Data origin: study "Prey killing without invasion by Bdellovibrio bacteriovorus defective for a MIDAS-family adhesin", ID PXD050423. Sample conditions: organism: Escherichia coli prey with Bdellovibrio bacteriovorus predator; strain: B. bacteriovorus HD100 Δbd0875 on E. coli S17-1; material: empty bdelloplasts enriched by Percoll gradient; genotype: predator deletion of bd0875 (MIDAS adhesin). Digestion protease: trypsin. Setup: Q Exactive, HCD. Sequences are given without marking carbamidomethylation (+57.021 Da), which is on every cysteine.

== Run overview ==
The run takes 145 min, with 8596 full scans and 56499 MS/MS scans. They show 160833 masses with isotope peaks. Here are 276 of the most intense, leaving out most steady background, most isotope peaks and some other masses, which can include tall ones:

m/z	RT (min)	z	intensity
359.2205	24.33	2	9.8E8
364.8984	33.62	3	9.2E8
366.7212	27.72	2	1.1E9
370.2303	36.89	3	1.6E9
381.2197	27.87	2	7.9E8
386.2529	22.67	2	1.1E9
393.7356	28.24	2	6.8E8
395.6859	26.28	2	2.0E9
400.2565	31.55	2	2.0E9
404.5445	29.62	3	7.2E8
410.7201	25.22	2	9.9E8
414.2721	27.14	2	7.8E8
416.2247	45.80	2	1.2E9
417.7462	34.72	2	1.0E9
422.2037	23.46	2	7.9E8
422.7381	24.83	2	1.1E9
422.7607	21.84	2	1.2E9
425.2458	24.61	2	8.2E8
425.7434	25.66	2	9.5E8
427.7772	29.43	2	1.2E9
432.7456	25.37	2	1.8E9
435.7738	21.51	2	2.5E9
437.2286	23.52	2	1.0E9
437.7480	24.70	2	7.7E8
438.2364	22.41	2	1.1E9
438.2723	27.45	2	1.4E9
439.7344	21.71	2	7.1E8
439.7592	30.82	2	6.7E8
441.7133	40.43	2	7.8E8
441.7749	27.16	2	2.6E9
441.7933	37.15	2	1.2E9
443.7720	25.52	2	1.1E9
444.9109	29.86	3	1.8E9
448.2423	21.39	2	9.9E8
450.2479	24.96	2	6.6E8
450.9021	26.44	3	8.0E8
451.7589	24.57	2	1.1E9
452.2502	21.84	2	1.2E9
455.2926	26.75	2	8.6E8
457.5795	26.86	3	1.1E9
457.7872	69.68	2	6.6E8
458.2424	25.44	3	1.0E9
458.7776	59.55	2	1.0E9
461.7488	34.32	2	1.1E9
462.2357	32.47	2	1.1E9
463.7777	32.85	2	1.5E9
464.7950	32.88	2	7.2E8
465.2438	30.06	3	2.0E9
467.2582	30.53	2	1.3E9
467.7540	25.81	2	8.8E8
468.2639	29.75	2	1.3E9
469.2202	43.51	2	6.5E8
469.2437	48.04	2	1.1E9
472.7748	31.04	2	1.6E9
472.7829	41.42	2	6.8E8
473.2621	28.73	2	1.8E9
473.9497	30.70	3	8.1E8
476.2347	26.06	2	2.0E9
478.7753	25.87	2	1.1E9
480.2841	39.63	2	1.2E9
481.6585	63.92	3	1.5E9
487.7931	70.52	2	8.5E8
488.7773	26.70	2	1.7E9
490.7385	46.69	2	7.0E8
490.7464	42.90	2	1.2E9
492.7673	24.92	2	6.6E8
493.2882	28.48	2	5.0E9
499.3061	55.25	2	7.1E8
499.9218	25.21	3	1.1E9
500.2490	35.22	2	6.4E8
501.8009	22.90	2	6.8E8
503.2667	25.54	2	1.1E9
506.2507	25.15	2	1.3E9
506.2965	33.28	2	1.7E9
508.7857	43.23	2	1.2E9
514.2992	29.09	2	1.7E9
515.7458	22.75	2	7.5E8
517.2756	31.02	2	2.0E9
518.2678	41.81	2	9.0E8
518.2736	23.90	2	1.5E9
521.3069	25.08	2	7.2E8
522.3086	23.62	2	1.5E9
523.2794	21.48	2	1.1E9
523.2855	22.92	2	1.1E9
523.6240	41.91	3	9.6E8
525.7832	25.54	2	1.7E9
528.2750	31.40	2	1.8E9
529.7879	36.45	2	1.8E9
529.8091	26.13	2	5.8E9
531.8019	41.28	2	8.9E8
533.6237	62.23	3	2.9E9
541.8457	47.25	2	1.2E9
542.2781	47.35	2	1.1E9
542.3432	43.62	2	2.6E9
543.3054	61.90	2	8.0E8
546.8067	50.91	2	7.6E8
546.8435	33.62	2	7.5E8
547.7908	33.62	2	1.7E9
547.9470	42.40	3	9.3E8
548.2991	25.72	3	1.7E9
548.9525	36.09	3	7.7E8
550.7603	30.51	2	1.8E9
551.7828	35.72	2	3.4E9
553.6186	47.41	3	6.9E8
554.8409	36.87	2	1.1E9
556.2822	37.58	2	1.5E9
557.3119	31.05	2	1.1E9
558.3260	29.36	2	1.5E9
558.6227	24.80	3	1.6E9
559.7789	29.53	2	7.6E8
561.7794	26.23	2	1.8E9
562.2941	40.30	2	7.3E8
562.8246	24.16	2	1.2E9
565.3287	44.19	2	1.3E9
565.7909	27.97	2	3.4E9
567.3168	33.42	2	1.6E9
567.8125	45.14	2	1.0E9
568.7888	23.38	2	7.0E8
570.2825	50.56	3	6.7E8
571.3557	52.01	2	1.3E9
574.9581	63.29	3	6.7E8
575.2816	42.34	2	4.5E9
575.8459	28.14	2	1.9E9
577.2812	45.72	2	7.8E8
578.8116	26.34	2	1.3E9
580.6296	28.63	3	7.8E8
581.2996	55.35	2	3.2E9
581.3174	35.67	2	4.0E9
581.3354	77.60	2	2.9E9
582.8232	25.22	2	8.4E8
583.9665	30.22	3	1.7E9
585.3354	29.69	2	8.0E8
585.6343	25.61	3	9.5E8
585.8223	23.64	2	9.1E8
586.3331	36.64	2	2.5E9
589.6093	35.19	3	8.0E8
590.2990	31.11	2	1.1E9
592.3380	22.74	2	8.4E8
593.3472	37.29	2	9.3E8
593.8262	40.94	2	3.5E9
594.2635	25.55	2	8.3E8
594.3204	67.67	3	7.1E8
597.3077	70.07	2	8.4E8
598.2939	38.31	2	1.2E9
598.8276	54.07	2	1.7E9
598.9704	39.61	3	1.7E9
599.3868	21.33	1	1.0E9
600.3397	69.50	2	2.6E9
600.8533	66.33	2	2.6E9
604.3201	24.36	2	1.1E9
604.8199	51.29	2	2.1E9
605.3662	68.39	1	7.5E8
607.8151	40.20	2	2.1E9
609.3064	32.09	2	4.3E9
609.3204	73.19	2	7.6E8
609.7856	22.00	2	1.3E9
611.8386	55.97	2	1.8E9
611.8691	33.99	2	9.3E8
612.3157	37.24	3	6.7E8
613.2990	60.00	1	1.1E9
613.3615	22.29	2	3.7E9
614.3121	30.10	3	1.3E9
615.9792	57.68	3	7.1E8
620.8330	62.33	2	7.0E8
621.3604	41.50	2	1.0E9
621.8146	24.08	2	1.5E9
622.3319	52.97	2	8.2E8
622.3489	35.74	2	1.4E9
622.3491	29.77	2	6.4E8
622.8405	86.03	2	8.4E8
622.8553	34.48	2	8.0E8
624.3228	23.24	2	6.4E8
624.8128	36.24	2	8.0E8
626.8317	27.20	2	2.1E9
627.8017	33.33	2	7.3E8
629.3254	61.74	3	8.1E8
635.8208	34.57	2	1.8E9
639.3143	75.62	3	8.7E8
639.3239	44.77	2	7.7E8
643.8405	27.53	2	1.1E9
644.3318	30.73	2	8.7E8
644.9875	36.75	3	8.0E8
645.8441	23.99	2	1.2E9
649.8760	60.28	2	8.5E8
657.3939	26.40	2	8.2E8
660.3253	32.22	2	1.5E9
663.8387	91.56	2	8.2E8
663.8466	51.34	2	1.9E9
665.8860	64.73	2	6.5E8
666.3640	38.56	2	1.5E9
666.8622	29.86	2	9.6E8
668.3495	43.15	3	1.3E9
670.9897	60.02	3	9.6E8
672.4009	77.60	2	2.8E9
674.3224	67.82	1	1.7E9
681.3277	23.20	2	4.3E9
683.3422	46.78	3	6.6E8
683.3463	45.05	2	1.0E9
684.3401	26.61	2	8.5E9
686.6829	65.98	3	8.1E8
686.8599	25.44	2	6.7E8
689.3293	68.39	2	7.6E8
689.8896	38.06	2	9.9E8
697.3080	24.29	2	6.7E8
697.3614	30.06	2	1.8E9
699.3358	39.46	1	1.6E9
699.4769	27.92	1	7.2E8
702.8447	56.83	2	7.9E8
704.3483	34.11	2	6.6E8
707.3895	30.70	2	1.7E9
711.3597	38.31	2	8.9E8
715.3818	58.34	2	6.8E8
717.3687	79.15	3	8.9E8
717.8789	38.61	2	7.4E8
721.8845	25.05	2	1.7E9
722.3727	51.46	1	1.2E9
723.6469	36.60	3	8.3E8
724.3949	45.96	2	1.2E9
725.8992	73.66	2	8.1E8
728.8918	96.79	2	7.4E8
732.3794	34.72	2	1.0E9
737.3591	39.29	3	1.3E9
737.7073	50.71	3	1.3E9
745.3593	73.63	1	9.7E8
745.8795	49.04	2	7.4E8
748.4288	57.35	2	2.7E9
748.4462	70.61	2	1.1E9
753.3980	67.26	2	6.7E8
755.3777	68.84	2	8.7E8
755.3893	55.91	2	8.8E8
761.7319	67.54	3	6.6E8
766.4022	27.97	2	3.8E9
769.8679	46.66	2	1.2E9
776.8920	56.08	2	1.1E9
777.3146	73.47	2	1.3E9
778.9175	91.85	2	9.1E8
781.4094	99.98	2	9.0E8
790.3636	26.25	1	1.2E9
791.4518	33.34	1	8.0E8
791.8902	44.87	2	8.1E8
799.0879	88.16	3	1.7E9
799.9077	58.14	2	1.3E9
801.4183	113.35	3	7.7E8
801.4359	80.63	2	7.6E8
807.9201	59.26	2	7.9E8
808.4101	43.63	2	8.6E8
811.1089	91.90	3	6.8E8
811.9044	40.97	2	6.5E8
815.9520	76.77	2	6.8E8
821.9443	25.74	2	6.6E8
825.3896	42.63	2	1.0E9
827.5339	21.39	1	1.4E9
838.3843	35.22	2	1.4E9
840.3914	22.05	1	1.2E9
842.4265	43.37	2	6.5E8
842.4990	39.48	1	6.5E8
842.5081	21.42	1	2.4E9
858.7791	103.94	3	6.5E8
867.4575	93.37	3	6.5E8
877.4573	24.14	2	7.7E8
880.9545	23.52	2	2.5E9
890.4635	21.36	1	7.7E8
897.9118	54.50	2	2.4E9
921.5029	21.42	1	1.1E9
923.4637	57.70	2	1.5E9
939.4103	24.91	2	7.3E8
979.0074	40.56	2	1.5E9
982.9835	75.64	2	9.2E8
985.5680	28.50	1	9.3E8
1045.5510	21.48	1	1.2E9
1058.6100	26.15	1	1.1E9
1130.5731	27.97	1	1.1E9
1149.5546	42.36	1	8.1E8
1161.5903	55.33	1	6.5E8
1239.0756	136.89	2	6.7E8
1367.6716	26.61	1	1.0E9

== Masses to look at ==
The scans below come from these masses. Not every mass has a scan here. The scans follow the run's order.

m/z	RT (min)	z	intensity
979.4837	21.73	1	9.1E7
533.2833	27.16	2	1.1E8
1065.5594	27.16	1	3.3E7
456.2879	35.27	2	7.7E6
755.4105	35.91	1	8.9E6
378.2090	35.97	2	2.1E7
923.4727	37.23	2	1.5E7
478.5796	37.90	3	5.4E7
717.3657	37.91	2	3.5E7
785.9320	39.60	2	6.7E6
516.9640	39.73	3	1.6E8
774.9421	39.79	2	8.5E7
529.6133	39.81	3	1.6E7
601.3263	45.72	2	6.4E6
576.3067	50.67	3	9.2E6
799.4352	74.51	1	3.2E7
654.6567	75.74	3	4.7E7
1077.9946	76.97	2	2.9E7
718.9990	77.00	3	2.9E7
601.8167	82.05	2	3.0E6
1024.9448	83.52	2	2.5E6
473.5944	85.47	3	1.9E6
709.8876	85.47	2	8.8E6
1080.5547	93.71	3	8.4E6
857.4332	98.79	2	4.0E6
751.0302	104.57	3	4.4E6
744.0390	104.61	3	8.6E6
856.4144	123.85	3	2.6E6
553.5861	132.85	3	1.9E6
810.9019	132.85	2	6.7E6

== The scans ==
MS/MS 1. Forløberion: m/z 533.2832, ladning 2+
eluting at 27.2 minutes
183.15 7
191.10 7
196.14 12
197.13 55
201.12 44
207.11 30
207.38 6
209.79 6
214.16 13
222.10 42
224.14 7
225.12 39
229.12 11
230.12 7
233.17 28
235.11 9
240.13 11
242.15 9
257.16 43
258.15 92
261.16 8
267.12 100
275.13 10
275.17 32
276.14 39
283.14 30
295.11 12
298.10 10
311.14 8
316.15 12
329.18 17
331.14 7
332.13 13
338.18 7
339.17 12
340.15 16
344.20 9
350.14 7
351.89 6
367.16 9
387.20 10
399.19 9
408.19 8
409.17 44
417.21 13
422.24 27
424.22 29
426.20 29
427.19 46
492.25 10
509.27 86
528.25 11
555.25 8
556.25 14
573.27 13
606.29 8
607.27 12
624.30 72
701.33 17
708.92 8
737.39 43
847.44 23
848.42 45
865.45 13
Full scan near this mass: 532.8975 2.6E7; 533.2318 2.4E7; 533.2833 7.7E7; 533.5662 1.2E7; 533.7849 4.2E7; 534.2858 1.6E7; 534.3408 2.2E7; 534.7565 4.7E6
Candidate sequences:
* SIQLDSFQK | 99%
Explained peaks: 275.17 = y2 | 422.24 = y3 | 509.27 = y4 | 624.30 = y5 | 737.39 = y6 | 865.45 = y7 | 201.12 = b2 | 329.18 = b3 | 257.16 = y2-H2O | 258.15 = y2-NH3 | 492.25 = y4-NH3 | 606.29 = y5-H2O | 607.27 = y5-NH3 | 847.44 = y7-H2O | 848.42 = y7-NH3 | 424.22 = y7-H2O 2+ | 316.15 = int. LDS | 332.13 = int. DSF-H2O | 350.14 = int. DSF

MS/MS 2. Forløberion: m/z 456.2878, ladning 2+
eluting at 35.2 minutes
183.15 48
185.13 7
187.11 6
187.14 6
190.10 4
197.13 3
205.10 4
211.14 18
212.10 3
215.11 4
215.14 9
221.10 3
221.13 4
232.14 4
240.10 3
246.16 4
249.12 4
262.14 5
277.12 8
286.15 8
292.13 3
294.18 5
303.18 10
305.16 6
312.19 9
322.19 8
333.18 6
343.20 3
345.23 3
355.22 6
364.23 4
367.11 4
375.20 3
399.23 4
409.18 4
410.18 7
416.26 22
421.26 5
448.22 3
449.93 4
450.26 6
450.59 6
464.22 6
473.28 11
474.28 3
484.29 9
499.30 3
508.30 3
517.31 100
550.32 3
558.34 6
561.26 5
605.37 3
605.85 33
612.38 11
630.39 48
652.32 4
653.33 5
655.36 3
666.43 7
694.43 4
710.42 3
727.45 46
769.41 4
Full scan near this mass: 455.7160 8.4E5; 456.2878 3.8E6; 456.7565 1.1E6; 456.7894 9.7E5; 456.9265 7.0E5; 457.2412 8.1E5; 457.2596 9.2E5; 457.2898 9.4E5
Candidate sequences:
* ALPLTLAGR | 99%
Explained peaks: 232.14 = y2 | 303.18 = y3 | 416.26 = y4 | 517.31 = y5 | 630.39 = y6 | 727.45 = y7 | 364.23 = y7 2+ | 185.13 = b2 | 215.11 = y2-NH3 | 286.15 = y3-NH3 | 399.23 = y4-NH3 | 499.30 = y5-H2O | 612.38 = y6-H2O | 710.42 = y7-NH3 | 355.22 = y7-H2O 2+ | 183.15 = int. LP-CO | 187.14 = int. LT-CO | 197.13 = int. LT-H2O | 211.14 = int. LP | 215.14 = int. LT | 294.18 = int. PLT-H2O | 312.19 = int. PLT | 343.20 = int. TLAG

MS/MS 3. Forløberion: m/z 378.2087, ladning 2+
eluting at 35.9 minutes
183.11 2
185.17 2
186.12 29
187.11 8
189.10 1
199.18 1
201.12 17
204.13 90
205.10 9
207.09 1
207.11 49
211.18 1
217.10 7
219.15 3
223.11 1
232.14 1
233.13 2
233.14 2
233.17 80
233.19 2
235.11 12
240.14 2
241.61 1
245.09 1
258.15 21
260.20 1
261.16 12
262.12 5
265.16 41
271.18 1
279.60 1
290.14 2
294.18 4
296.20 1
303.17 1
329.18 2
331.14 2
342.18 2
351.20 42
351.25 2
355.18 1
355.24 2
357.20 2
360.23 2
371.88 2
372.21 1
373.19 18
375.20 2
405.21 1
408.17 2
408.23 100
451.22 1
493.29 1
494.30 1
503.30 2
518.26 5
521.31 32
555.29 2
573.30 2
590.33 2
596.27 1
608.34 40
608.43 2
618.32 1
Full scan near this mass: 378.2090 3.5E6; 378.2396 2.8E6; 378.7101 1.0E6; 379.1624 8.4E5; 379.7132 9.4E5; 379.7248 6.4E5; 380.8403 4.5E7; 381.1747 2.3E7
Candidate sequences:
* FSIGFGK | 99%
Explained peaks: 204.13 = y2 | 351.20 = y3 | 408.23 = y4 | 521.31 = y5 | 261.16 = y5 2+ | 608.34 = y6 | 235.11 = b2 | 405.21 = b4 | 186.12 = y2-H2O | 187.11 = y2-NH3 | 590.33 = y6-H2O | 217.10 = b2-H2O | 207.11 = a2 | 183.11 = int. SI-H2O | 201.12 = int. SI | 205.10 = int. GF | 240.14 = int. SIG-H2O | 258.15 = int. SIG | 262.12 = int. GFG | 375.20 = int. IGFG

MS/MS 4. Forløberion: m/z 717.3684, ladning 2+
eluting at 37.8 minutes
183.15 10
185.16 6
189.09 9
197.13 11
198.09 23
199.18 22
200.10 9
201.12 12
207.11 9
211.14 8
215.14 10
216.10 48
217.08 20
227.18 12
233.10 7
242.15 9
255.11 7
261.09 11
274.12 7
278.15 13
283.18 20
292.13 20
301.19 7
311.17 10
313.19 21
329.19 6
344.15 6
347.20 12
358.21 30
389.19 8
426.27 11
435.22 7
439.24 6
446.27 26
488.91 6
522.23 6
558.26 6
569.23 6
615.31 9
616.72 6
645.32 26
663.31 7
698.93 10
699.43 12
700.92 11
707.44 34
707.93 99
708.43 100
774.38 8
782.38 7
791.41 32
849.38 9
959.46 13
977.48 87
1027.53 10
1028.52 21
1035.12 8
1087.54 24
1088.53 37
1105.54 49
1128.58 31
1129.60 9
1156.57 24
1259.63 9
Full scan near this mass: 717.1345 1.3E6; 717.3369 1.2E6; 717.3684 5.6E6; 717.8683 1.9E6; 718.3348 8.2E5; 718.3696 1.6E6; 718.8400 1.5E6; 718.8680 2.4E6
Candidate sequences:
* GASIQWLRDEMK | 99%
Explained peaks: 278.15 = y2 | 522.23 = y4 | 791.41 = y6 | 977.48 = y7 | 1105.54 = y8 | 216.10 = b3 | 329.19 = b4 | 1027.53 = b9 | 1156.57 = b10 | 389.19 = y3-H2O | 774.38 = y6-NH3 | 959.46 = y7-H2O | 1087.54 = y8-H2O | 1088.53 = y8-NH3 | 198.09 = b3-H2O | 311.17 = b4-H2O | 439.24 = b5-H2O | 301.19 = a4 | 1128.58 = a10

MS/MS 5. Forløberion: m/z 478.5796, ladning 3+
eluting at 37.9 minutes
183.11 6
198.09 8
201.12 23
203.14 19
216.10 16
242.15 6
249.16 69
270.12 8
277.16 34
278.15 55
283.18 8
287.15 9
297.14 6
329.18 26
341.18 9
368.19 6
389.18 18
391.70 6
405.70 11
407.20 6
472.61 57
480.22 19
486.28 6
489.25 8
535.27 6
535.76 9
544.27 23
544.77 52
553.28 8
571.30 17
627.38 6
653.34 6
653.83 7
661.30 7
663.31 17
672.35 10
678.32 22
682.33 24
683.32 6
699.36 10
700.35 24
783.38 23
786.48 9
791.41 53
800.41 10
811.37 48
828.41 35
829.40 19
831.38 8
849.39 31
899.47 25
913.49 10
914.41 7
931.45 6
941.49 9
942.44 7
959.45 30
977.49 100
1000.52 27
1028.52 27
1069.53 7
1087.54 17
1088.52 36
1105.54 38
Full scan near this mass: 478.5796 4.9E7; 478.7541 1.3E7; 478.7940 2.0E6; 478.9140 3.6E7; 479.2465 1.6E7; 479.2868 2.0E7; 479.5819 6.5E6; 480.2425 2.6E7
Same neutral mass as scan 4, in a different charge state and at about the same time. Recurring here: that scan's b3, b4, y2, y6, y7 and y8.
Candidate sequences:
* GASIQWLRDEMK | 99%
Explained peaks: 278.15 = y2 | 407.20 = y3 | 678.32 = y5 | 791.41 = y6 | 977.49 = y7 | 489.25 = y7 2+ | 1105.54 = y8 | 553.28 = y8 2+ | 653.34 = y10 2+ | 216.10 = b3 | 329.18 = b4 | 389.18 = y3-H2O | 661.30 = y5-NH3 | 1087.54 = y8-H2O | 1088.52 = y8-NH3 | 544.27 = y8-H2O 2+ | 544.77 = y8-NH3 2+ | 198.09 = b3-H2O | 571.30 = int. WLRD

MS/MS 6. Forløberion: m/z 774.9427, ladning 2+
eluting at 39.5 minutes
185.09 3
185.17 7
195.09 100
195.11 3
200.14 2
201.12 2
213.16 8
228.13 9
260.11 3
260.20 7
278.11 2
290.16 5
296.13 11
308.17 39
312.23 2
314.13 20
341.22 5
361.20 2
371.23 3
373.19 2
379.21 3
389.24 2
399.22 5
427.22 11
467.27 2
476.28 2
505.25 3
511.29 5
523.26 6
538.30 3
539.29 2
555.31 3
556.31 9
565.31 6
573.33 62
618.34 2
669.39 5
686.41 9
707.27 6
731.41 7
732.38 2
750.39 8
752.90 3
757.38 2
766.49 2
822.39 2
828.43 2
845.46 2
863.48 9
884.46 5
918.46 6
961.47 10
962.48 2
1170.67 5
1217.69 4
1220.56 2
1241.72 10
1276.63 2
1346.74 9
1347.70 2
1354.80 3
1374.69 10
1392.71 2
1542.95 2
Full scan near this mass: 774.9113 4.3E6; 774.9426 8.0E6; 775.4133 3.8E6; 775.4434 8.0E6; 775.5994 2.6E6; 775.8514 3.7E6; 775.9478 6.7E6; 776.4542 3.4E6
Candidate sequences:
* GHIAGSINLLPSEIK | 99%
Explained peaks: 260.20 = y2 | 389.24 = y3 | 476.28 = y4 | 573.33 = y5 | 686.41 = y6 | 1170.67 = y11 | 1241.72 = y12 | 1354.80 = y13 | 195.09 = b2 | 308.17 = b3 | 379.21 = b4 | 523.26 = b6 | 750.39 = b8 | 863.48 = b9 | 371.23 = y3-H2O | 555.31 = y5-H2O | 669.39 = y6-NH3 | 290.16 = b3-H2O | 361.20 = b4-H2O | 505.25 = b6-H2O | 618.34 = b7-H2O | 732.38 = b8-H2O | 845.46 = b9-H2O | 185.09 = int. PS | 200.14 = int. IN-CO | 201.12 = int. SI | 228.13 = int. IN | 296.13 = int. PSE-H2O | 314.13 = int. PSE | 341.22 = int. INL | 427.22 = int. LPSE

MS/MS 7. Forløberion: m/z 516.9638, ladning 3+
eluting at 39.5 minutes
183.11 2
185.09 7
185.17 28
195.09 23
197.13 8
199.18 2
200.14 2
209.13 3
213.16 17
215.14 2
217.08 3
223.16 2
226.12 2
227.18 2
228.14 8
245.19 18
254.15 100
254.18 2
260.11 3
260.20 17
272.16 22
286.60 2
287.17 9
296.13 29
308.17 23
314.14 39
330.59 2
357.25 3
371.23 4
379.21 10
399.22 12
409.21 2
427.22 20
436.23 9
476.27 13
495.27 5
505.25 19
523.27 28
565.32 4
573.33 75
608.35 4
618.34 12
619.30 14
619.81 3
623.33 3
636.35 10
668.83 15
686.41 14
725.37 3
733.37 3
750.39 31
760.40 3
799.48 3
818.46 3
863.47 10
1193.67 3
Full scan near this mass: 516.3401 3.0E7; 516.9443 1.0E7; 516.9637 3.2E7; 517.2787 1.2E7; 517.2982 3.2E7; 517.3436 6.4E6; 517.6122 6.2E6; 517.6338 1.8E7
The same neutral mass as scan 6, in a different charge state and at about the same time. The peaks in common include that scan's b4, b6, b8, b9, y2, y4, y5 and y6.
Candidate sequences:
* GHIAGSINLLPSEIK | 99%
Explained peaks: 260.20 = y2 | 476.27 = y4 | 573.33 = y5 | 287.17 = y5 2+ | 686.41 = y6 | 799.48 = y7 | 195.09 = b2 | 308.17 = b3 | 379.21 = b4 | 436.23 = b5 | 523.27 = b6 | 636.35 = b7 | 750.39 = b8 | 863.47 = b9 | 371.23 = y3-H2O | 505.25 = b6-H2O | 618.34 = b7-H2O | 733.37 = b8-NH3 | 495.27 = a6 | 608.35 = a7 | 185.09 = int. PS | 199.18 = int. LL-CO | 200.14 = int. IN-CO | 217.08 = int. SE | 227.18 = int. LL | 228.14 = int. IN | 296.13 = int. PSE-H2O | 314.14 = int. PSE | 427.22 = int. LPSE

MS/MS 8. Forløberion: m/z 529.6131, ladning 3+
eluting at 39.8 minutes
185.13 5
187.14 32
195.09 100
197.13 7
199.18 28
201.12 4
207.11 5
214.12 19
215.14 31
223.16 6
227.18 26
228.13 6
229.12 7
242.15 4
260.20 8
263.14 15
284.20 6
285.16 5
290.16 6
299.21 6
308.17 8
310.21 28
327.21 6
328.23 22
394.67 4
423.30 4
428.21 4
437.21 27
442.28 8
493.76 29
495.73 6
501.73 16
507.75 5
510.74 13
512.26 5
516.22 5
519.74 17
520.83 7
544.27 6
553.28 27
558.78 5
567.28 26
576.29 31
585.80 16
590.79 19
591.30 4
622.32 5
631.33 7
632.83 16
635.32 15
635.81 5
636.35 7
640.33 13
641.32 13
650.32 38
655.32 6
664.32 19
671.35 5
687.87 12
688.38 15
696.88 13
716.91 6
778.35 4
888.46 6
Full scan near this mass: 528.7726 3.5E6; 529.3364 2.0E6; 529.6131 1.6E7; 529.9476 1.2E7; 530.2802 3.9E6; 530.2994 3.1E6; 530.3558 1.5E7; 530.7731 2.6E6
Candidate sequences: unassigned

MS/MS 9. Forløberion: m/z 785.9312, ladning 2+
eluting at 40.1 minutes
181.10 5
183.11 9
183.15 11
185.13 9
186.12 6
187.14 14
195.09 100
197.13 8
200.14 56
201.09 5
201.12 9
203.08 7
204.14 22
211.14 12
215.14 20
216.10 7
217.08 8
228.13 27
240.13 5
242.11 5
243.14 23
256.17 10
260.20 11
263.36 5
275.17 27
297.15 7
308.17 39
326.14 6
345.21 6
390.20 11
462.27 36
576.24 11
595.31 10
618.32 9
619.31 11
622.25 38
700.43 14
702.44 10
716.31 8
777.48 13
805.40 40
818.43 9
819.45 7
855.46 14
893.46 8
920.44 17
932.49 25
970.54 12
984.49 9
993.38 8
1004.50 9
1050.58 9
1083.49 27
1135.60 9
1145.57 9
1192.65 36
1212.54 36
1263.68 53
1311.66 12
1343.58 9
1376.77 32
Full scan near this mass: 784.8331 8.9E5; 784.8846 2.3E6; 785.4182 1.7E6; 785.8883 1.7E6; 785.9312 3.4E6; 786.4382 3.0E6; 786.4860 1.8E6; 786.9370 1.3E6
Candidate sequences:
* GHIAGSINLLPSEIK plus a sodium ion in place of a proton (+21.982 Da), site not determined | 40%
Explained peaks: 260.20 = y2 | 595.31 = y5 | 1192.65 = y11 | 1263.68 = y12 | 1376.77 = y13 | 195.09 = b2 | 308.17 = b3 | 1311.66 = b13 | 216.10 = int. AGS

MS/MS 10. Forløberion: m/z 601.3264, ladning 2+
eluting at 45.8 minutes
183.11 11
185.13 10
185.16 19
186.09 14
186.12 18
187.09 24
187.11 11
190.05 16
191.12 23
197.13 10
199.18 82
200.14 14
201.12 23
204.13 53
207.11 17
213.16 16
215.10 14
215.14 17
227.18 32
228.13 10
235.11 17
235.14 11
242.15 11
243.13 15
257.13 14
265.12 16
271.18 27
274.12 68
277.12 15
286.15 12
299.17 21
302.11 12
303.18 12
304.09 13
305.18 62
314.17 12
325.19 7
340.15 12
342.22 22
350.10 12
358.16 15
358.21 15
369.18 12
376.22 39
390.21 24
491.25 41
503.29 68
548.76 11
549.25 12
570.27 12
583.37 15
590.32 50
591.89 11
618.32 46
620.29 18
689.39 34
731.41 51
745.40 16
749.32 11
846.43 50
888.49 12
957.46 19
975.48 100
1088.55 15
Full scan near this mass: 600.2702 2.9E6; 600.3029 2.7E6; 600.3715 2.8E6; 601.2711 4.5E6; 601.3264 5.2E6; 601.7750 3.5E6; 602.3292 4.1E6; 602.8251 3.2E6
Candidate sequences:
* LLEDIDLSGAR | 99%
Explained peaks: 303.18 = y3 | 390.21 = y4 | 503.29 = y5 | 618.32 = y6 | 731.41 = y7 | 846.43 = y8 | 975.48 = y9 | 1088.55 = y10 | 227.18 = b2 | 957.46 = y9-H2O | 199.18 = a2 | 340.15 = int. LED-H2O | 358.16 = int. LED

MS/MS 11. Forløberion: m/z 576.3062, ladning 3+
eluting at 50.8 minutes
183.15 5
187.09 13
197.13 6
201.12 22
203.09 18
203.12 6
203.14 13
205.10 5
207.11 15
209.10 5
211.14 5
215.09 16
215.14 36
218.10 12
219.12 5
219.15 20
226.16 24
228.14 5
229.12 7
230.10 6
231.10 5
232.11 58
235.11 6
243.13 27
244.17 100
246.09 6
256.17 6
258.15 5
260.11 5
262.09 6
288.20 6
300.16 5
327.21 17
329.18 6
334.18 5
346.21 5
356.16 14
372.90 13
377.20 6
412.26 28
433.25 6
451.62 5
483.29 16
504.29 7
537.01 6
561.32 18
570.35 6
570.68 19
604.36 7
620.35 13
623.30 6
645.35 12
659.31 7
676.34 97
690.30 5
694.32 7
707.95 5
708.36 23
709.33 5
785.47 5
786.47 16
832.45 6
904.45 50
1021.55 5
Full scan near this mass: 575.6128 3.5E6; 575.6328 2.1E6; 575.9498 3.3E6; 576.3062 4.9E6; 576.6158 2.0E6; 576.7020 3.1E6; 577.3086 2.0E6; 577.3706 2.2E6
Candidate sequences:
* RYLAGDIDITESFPK picked at isotope +2 | 90%
Explained peaks: 244.17 = y2 | 708.36 = y6 | 433.25 = b3 | 504.29 = b4 | 561.32 = b5 | 676.34 = b6 | 904.45 = b8 | 226.16 = y2-H2O | 659.31 = b6-NH3

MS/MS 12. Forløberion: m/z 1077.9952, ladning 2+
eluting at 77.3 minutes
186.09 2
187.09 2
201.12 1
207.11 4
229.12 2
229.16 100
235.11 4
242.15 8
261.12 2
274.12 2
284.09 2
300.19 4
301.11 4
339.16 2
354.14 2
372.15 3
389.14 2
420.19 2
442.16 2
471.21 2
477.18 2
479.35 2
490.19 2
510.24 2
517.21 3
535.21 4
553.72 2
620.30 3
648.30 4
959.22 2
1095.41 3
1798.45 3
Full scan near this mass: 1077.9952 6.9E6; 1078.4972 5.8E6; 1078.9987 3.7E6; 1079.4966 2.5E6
Candidate sequences:
* YAGQDIVSNASCTTNCLAPL | 90%
Explained peaks: 229.16 = y2 | 300.19 = y3 | 235.11 = b2 | 420.19 = b4 | 535.21 = b5 | 648.30 = b6 | 274.12 = b3-H2O | 517.21 = b5-H2O | 207.11 = a2 | 620.30 = a6 | 186.09 = int. GQ | 201.12 = int. DI-CO | 229.12 = int. DI | 301.11 = int. GQD | 372.15 = int. AGQD | 477.18 = int. CTTN

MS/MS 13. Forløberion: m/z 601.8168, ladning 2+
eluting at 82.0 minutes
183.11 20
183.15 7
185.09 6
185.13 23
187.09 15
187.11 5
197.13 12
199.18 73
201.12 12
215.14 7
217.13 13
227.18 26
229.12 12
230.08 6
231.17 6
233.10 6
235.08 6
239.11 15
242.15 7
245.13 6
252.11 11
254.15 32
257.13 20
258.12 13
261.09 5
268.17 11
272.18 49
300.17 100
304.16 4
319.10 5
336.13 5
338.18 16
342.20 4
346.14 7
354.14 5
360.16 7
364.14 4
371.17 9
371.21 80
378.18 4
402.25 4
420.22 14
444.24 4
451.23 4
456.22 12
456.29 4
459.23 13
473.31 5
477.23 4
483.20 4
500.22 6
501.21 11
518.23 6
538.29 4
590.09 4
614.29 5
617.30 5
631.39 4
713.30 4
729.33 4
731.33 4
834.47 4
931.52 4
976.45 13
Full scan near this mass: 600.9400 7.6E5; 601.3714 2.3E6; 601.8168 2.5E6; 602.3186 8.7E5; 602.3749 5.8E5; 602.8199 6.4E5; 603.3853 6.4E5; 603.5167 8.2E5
Candidate sequences:
* IILDMVFNHT | 99%
Explained peaks: 257.13 = y2 | 371.17 = y3 | 518.23 = y4 | 617.30 = y5 | 976.45 = y8 | 227.18 = b2 | 239.11 = y2-H2O | 354.14 = y3-NH3 | 500.22 = y4-H2O | 501.21 = y4-NH3 | 731.33 = y6-NH3 | 199.18 = a2 | 342.20 = int. ILD | 346.14 = int. DMV | 360.16 = int. LDM | 459.23 = int. LDMV

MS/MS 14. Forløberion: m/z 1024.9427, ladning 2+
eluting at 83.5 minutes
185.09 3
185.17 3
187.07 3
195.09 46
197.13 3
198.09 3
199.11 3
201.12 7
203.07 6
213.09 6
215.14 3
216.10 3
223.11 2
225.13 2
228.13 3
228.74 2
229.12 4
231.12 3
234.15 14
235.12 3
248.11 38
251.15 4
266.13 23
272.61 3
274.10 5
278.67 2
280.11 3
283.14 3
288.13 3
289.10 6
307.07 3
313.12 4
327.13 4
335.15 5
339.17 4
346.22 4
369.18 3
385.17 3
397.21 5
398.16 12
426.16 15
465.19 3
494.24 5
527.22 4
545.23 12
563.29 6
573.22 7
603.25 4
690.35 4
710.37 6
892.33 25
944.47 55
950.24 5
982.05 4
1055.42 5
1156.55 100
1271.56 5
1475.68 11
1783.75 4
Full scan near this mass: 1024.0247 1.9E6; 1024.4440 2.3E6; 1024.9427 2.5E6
Candidate sequences:
* HGACFGFDPDAYFGTMVR picked at isotope +1 | 99%
Explained peaks: 563.29 = y5 | 710.37 = y6 | 944.47 = y8 | 1156.55 = y10 | 1271.56 = y11 | 1475.68 = y13 | 195.09 = b2 | 266.13 = b3 | 426.16 = b4 | 573.22 = b5 | 892.33 = b8 | 248.11 = b3-H2O | 398.16 = a4 | 545.23 = a5 | 185.09 = int. DP-CO | 187.07 = int. DA | 213.09 = int. DP | 231.12 = int. MV | 289.10 = int. GAC

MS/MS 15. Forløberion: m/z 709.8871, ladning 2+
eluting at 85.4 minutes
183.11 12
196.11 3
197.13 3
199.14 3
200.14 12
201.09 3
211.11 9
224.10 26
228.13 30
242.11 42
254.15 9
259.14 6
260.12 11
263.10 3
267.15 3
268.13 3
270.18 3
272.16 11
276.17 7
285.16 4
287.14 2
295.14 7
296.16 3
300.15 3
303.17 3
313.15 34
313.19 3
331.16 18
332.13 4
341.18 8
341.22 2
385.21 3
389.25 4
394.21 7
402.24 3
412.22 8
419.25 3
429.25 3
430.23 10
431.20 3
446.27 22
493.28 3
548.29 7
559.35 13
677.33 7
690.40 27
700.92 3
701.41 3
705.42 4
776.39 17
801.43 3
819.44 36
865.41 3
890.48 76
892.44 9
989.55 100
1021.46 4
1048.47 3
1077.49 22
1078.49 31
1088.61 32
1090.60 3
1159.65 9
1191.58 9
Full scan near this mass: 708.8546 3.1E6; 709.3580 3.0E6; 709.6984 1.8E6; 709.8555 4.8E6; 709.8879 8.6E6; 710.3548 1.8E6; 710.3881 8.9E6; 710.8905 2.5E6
Candidate sequences:
* ASTAVVAEMLGLTR | 99%
Explained peaks: 276.17 = y2 | 389.25 = y3 | 446.27 = y4 | 559.35 = y5 | 690.40 = y6 | 819.44 = y7 | 890.48 = y8 | 989.55 = y9 | 1088.61 = y10 | 1159.65 = y11 | 260.12 = b3 | 331.16 = b4 | 430.23 = b5 | 259.14 = y2-NH3 | 429.25 = y4-NH3 | 801.43 = y7-H2O | 242.11 = b3-H2O | 313.15 = b4-H2O | 412.22 = b5-H2O | 303.17 = a4 | 402.24 = a5 | 199.14 = int. VV | 201.09 = int. AE | 254.15 = int. TAV-H2O | 270.18 = int. AVV | 272.16 = int. TAV | 300.15 = int. VAE | 332.13 = int. AEM | 341.22 = int. AVVA | 431.20 = int. VAEM

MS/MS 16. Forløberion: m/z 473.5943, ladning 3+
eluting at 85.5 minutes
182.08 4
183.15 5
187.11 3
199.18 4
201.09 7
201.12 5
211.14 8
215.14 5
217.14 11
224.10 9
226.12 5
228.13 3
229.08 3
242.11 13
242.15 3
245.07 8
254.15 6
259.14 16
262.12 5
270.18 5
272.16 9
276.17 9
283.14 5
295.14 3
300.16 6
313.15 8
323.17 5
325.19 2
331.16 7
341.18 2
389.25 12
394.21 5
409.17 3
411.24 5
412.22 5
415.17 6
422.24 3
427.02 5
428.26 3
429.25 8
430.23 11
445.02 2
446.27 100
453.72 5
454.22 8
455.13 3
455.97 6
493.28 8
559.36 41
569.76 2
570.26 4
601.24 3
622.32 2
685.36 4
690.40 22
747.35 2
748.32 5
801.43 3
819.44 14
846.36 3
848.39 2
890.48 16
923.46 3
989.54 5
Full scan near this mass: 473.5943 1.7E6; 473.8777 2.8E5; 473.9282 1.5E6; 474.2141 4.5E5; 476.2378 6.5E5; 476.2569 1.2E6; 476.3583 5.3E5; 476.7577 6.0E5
Same neutral mass as scan 15, at another charge and at about the same time. The peaks in common include scan 15's y2, y3, y4, y5, y6, y7, y8 and y9.
Candidate sequences:
* ASTAVVAEMLGLTR | 99%
Explained peaks: 276.17 = y2 | 389.25 = y3 | 446.27 = y4 | 559.36 = y5 | 690.40 = y6 | 819.44 = y7 | 890.48 = y8 | 989.54 = y9 | 331.16 = b4 | 430.23 = b5 | 259.14 = y2-NH3 | 428.26 = y4-H2O | 429.25 = y4-NH3 | 801.43 = y7-H2O | 242.11 = b3-H2O | 313.15 = b4-H2O | 412.22 = b5-H2O | 201.09 = int. AE | 215.14 = int. LT | 254.15 = int. TAV-H2O | 270.18 = int. AVV | 272.16 = int. TAV | 300.16 = int. VAE

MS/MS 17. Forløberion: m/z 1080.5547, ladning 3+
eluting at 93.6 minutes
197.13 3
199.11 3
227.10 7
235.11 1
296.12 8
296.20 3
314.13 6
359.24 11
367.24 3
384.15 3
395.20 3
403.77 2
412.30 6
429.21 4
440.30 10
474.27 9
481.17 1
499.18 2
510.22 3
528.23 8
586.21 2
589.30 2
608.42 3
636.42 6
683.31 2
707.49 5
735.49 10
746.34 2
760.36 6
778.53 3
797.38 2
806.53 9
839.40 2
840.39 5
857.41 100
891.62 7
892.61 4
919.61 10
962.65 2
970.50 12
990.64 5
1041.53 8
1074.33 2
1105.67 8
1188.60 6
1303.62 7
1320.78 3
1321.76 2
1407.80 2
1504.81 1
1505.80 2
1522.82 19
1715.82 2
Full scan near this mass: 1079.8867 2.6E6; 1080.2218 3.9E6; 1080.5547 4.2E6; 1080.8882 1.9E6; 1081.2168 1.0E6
Candidate sequences: unknown

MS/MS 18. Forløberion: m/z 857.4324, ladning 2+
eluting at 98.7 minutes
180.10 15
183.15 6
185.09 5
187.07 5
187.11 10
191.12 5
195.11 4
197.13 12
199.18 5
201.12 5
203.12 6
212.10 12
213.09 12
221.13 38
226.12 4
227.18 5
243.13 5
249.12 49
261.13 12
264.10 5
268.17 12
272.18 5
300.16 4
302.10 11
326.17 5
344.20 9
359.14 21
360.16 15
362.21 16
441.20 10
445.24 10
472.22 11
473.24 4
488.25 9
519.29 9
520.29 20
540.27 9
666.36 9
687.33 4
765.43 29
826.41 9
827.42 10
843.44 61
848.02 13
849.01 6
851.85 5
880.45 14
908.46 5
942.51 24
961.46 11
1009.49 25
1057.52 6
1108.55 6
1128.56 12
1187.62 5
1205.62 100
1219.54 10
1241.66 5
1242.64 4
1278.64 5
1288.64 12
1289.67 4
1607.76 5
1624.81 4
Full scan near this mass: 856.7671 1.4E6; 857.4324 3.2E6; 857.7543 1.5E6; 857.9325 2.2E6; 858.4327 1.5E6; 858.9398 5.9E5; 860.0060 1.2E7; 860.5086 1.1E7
Candidate sequences:
* GDWLLADVPPEPFTR picked at isotope +1 | 90%
Explained peaks: 520.29 = y4 | 843.44 = y7 | 942.51 = y8 | 1128.56 = y10 | 1241.66 = y11 | 359.14 = b3 | 472.22 = b4 | 826.41 = y7-NH3 | 300.16 = int. LAD | 827.42 = y7-NH3 isotope

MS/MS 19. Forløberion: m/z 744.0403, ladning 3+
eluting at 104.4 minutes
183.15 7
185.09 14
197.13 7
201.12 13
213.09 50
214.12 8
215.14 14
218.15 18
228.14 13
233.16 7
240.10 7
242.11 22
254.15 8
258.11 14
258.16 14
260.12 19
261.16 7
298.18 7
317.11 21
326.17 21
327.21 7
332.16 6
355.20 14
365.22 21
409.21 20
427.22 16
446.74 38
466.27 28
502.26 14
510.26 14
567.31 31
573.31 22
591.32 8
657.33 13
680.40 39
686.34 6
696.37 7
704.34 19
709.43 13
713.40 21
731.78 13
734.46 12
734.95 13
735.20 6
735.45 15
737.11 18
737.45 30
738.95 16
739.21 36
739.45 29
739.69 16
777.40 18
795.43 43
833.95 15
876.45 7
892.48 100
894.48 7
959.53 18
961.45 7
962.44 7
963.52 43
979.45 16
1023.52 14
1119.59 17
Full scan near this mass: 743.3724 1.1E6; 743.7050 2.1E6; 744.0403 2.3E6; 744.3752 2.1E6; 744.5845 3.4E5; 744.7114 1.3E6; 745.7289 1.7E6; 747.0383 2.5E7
Candidate sequences:
* TGTLFAMEQMGVAPDLTTFAK picked at isotope +1 | 99%
Explained peaks: 218.15 = y2 | 365.22 = y3 | 466.27 = y4 | 567.31 = y5 | 680.40 = y6 | 795.43 = y7 | 892.48 = y8 | 446.74 = y8 2+ | 963.52 = y9 | 657.33 = y18 3+ | 260.12 = b3 | 591.32 = b6 | 979.45 = b9 | 201.12 = y2-NH3 | 242.11 = b3-H2O | 355.20 = b4-H2O | 502.26 = b5-H2O | 573.31 = b6-H2O | 704.34 = b7-H2O | 961.45 = b9-H2O | 962.44 = b9-NH3 | 185.09 = int. PD-CO | 197.13 = int. TL-H2O | 213.09 = int. PD | 215.14 = int. TL | 228.14 = int. GVA | 233.16 = int. LF-CO | 240.10 = int. EQ-H2O | 258.11 = int. EQ | 261.16 = int. LF | 326.17 = int. PDL | 427.22 = int. PDLT

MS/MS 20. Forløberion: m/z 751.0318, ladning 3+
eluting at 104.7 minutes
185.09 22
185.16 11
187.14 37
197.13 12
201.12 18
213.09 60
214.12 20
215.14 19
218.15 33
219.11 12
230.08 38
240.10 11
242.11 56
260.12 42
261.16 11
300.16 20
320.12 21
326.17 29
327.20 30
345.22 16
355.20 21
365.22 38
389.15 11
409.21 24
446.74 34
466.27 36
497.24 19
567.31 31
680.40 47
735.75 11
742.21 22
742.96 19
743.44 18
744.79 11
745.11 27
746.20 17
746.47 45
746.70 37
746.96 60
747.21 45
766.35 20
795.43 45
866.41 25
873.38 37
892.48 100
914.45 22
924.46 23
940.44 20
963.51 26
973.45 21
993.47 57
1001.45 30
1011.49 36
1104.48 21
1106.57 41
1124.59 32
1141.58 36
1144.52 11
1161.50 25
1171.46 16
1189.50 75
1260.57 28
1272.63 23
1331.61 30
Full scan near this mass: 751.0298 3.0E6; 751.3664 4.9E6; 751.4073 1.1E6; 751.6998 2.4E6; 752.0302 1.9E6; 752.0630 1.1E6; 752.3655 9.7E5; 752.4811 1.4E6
Candidate sequences:
* TGTLFAMEQMGVAPDLTTFAK with a sodium ion in place of a proton (+21.982 Da) (unlocalised) | 90%
Explained peaks: 218.15 = y2 | 365.22 = y3 | 466.27 = y4 | 567.31 = y5 | 680.40 = y6 | 795.43 = y7 | 892.48 = y8 | 446.74 = y8 2+ | 963.51 = y9 | 866.41 = y16 2+ | 260.12 = b3 | 873.38 = b8 | 1001.45 = b9 | 1189.50 = b11 | 201.12 = y2-NH3 | 242.11 = b3-H2O | 355.20 = b4-H2O | 973.45 = a9 | 1161.50 = a11 | 326.17 = int. PDL

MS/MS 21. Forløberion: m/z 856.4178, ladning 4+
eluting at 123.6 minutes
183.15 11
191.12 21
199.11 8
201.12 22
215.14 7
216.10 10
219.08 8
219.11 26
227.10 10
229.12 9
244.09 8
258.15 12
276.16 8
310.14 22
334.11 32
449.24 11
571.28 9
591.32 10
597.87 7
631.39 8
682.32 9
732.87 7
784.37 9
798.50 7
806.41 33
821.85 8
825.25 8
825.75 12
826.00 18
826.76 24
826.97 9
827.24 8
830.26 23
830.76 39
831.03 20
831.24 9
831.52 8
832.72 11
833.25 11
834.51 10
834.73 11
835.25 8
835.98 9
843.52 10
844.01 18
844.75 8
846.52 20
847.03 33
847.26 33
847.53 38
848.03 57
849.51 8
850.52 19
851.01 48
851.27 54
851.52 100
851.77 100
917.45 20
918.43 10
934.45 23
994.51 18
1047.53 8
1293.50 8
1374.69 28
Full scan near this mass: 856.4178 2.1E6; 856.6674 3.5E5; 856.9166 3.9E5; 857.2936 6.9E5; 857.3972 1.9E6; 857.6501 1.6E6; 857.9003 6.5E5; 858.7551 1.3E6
Candidate sequences:
* AFLDEVDQLSQQNISMDLPETLQSQAMLEK picked at isotope +1 | 65%
* AFLDEVDQLSQQN[+0.9840]ISMDLPETLQSQAMLEK | 15%
Explained peaks, taking the likeliest candidate: 276.16 = y2 | 591.32 = y5 | 806.41 = y7 | 934.45 = y8 | 1047.53 = y9 | 1374.69 = y12 | 219.11 = b2 | 918.43 = b8 | 258.15 = y2-H2O | 917.45 = y8-NH3 | 191.12 = a2

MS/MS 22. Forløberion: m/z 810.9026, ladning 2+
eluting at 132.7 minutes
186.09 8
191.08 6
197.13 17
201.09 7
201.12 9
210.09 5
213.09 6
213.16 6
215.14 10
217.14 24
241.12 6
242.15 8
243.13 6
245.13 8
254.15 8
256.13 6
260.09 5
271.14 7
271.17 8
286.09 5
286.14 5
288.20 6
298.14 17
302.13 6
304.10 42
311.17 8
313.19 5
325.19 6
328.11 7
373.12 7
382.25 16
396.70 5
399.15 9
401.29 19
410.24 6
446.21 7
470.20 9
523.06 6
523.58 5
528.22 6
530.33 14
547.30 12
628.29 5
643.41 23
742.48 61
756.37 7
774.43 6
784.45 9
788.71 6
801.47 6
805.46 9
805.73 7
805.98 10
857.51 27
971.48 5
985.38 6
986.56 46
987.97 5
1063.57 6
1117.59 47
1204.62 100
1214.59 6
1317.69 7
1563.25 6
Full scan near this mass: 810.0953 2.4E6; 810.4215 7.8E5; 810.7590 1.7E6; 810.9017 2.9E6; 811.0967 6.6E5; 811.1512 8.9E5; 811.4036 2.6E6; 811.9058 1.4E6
Candidate sequences:
* GDMLSMEDVLEILR | 99%
Explained peaks: 288.20 = y2 | 401.29 = y3 | 530.33 = y4 | 643.41 = y5 | 742.48 = y6 | 857.51 = y7 | 986.56 = y8 | 1117.59 = y9 | 1204.62 = y10 | 1317.69 = y11 | 304.10 = b3 | 271.17 = y2-NH3 | 286.09 = b3-H2O | 201.12 = int. LS | 213.16 = int. VL | 215.14 = int. LE-CO | 217.14 = int. ML-CO | 243.13 = int. LE | 245.13 = int. ML

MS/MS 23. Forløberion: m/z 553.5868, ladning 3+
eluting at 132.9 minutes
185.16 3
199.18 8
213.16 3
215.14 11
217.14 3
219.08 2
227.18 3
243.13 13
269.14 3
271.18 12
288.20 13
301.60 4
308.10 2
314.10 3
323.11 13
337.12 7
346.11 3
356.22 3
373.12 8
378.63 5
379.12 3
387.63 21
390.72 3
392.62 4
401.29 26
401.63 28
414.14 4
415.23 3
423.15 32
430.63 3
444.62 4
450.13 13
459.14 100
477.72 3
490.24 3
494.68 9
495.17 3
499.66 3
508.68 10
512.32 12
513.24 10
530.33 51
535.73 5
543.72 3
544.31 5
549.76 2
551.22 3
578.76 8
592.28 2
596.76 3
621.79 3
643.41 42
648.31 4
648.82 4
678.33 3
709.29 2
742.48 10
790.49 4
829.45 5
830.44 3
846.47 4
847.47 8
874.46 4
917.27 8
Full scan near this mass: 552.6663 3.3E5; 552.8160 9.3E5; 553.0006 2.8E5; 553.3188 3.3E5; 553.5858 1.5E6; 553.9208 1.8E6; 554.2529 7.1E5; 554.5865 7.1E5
Against scan 22, the neutral mass is about 37.95 Da heavier. The peaks in common include that scan's y2, y3, y4, y5 and y6.
Candidate sequences:
* GDMLSMEDVLEILR + a calcium ion in place of two protons (+37.947 Da) (site open) | 90%
Explained peaks: 288.20 = y2 | 401.29 = y3 | 530.33 = y4 | 643.41 = y5 | 742.48 = y6 | 621.79 = y10 2+ | 678.33 = y11 2+ | 917.27 = b8 | 271.18 = y2-NH3 | 512.32 = y4-H2O | 356.22 = int. LEI

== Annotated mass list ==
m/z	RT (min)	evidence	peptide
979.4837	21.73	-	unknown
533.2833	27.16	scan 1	SIQLDSFQK
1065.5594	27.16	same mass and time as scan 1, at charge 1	SIQLDSFQK
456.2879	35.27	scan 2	ALPLTLAGR
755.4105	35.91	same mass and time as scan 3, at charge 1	FSIGFGK
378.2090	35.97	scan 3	FSIGFGK
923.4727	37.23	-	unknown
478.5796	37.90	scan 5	GASIQWLRDEMK
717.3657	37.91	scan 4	GASIQWLRDEMK
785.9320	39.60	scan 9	GHIAGSINLLPSEIK + a sodium ion in place of a proton (+21.982 Da) (site open) (only a guess)
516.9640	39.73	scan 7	GHIAGSINLLPSEIK
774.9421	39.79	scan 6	GHIAGSINLLPSEIK
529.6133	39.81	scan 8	unknown
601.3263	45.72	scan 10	LLEDIDLSGAR
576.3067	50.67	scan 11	RYLAGDIDITESFPK picked at isotope +2
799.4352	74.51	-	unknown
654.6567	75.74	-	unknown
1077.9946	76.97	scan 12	YAGQDIVSNASCTTNCLAPL
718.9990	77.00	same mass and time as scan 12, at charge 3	YAGQDIVSNASCTTNCLAPL
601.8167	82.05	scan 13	IILDMVFNHT
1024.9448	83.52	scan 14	HGACFGFDPDAYFGTMVR picked at isotope +1
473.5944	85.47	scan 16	ASTAVVAEMLGLTR
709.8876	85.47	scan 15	ASTAVVAEMLGLTR
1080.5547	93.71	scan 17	unknown
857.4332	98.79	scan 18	GDWLLADVPPEPFTR picked at isotope +1
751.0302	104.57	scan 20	TGTLFAMEQMGVAPDLTTFAK, carrying a sodium ion in place of a proton (+21.982 Da) at an undetermined site
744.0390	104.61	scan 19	TGTLFAMEQMGVAPDLTTFAK picked at isotope +1
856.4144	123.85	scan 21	AFLDEVDQLSQQNISMDLPETLQSQAMLEK picked at isotope +1 (uncertain)
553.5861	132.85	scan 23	GDMLSMEDVLEILR + a calcium ion in place of two protons (+37.947 Da) (site open)
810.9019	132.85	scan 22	GDMLSMEDVLEILR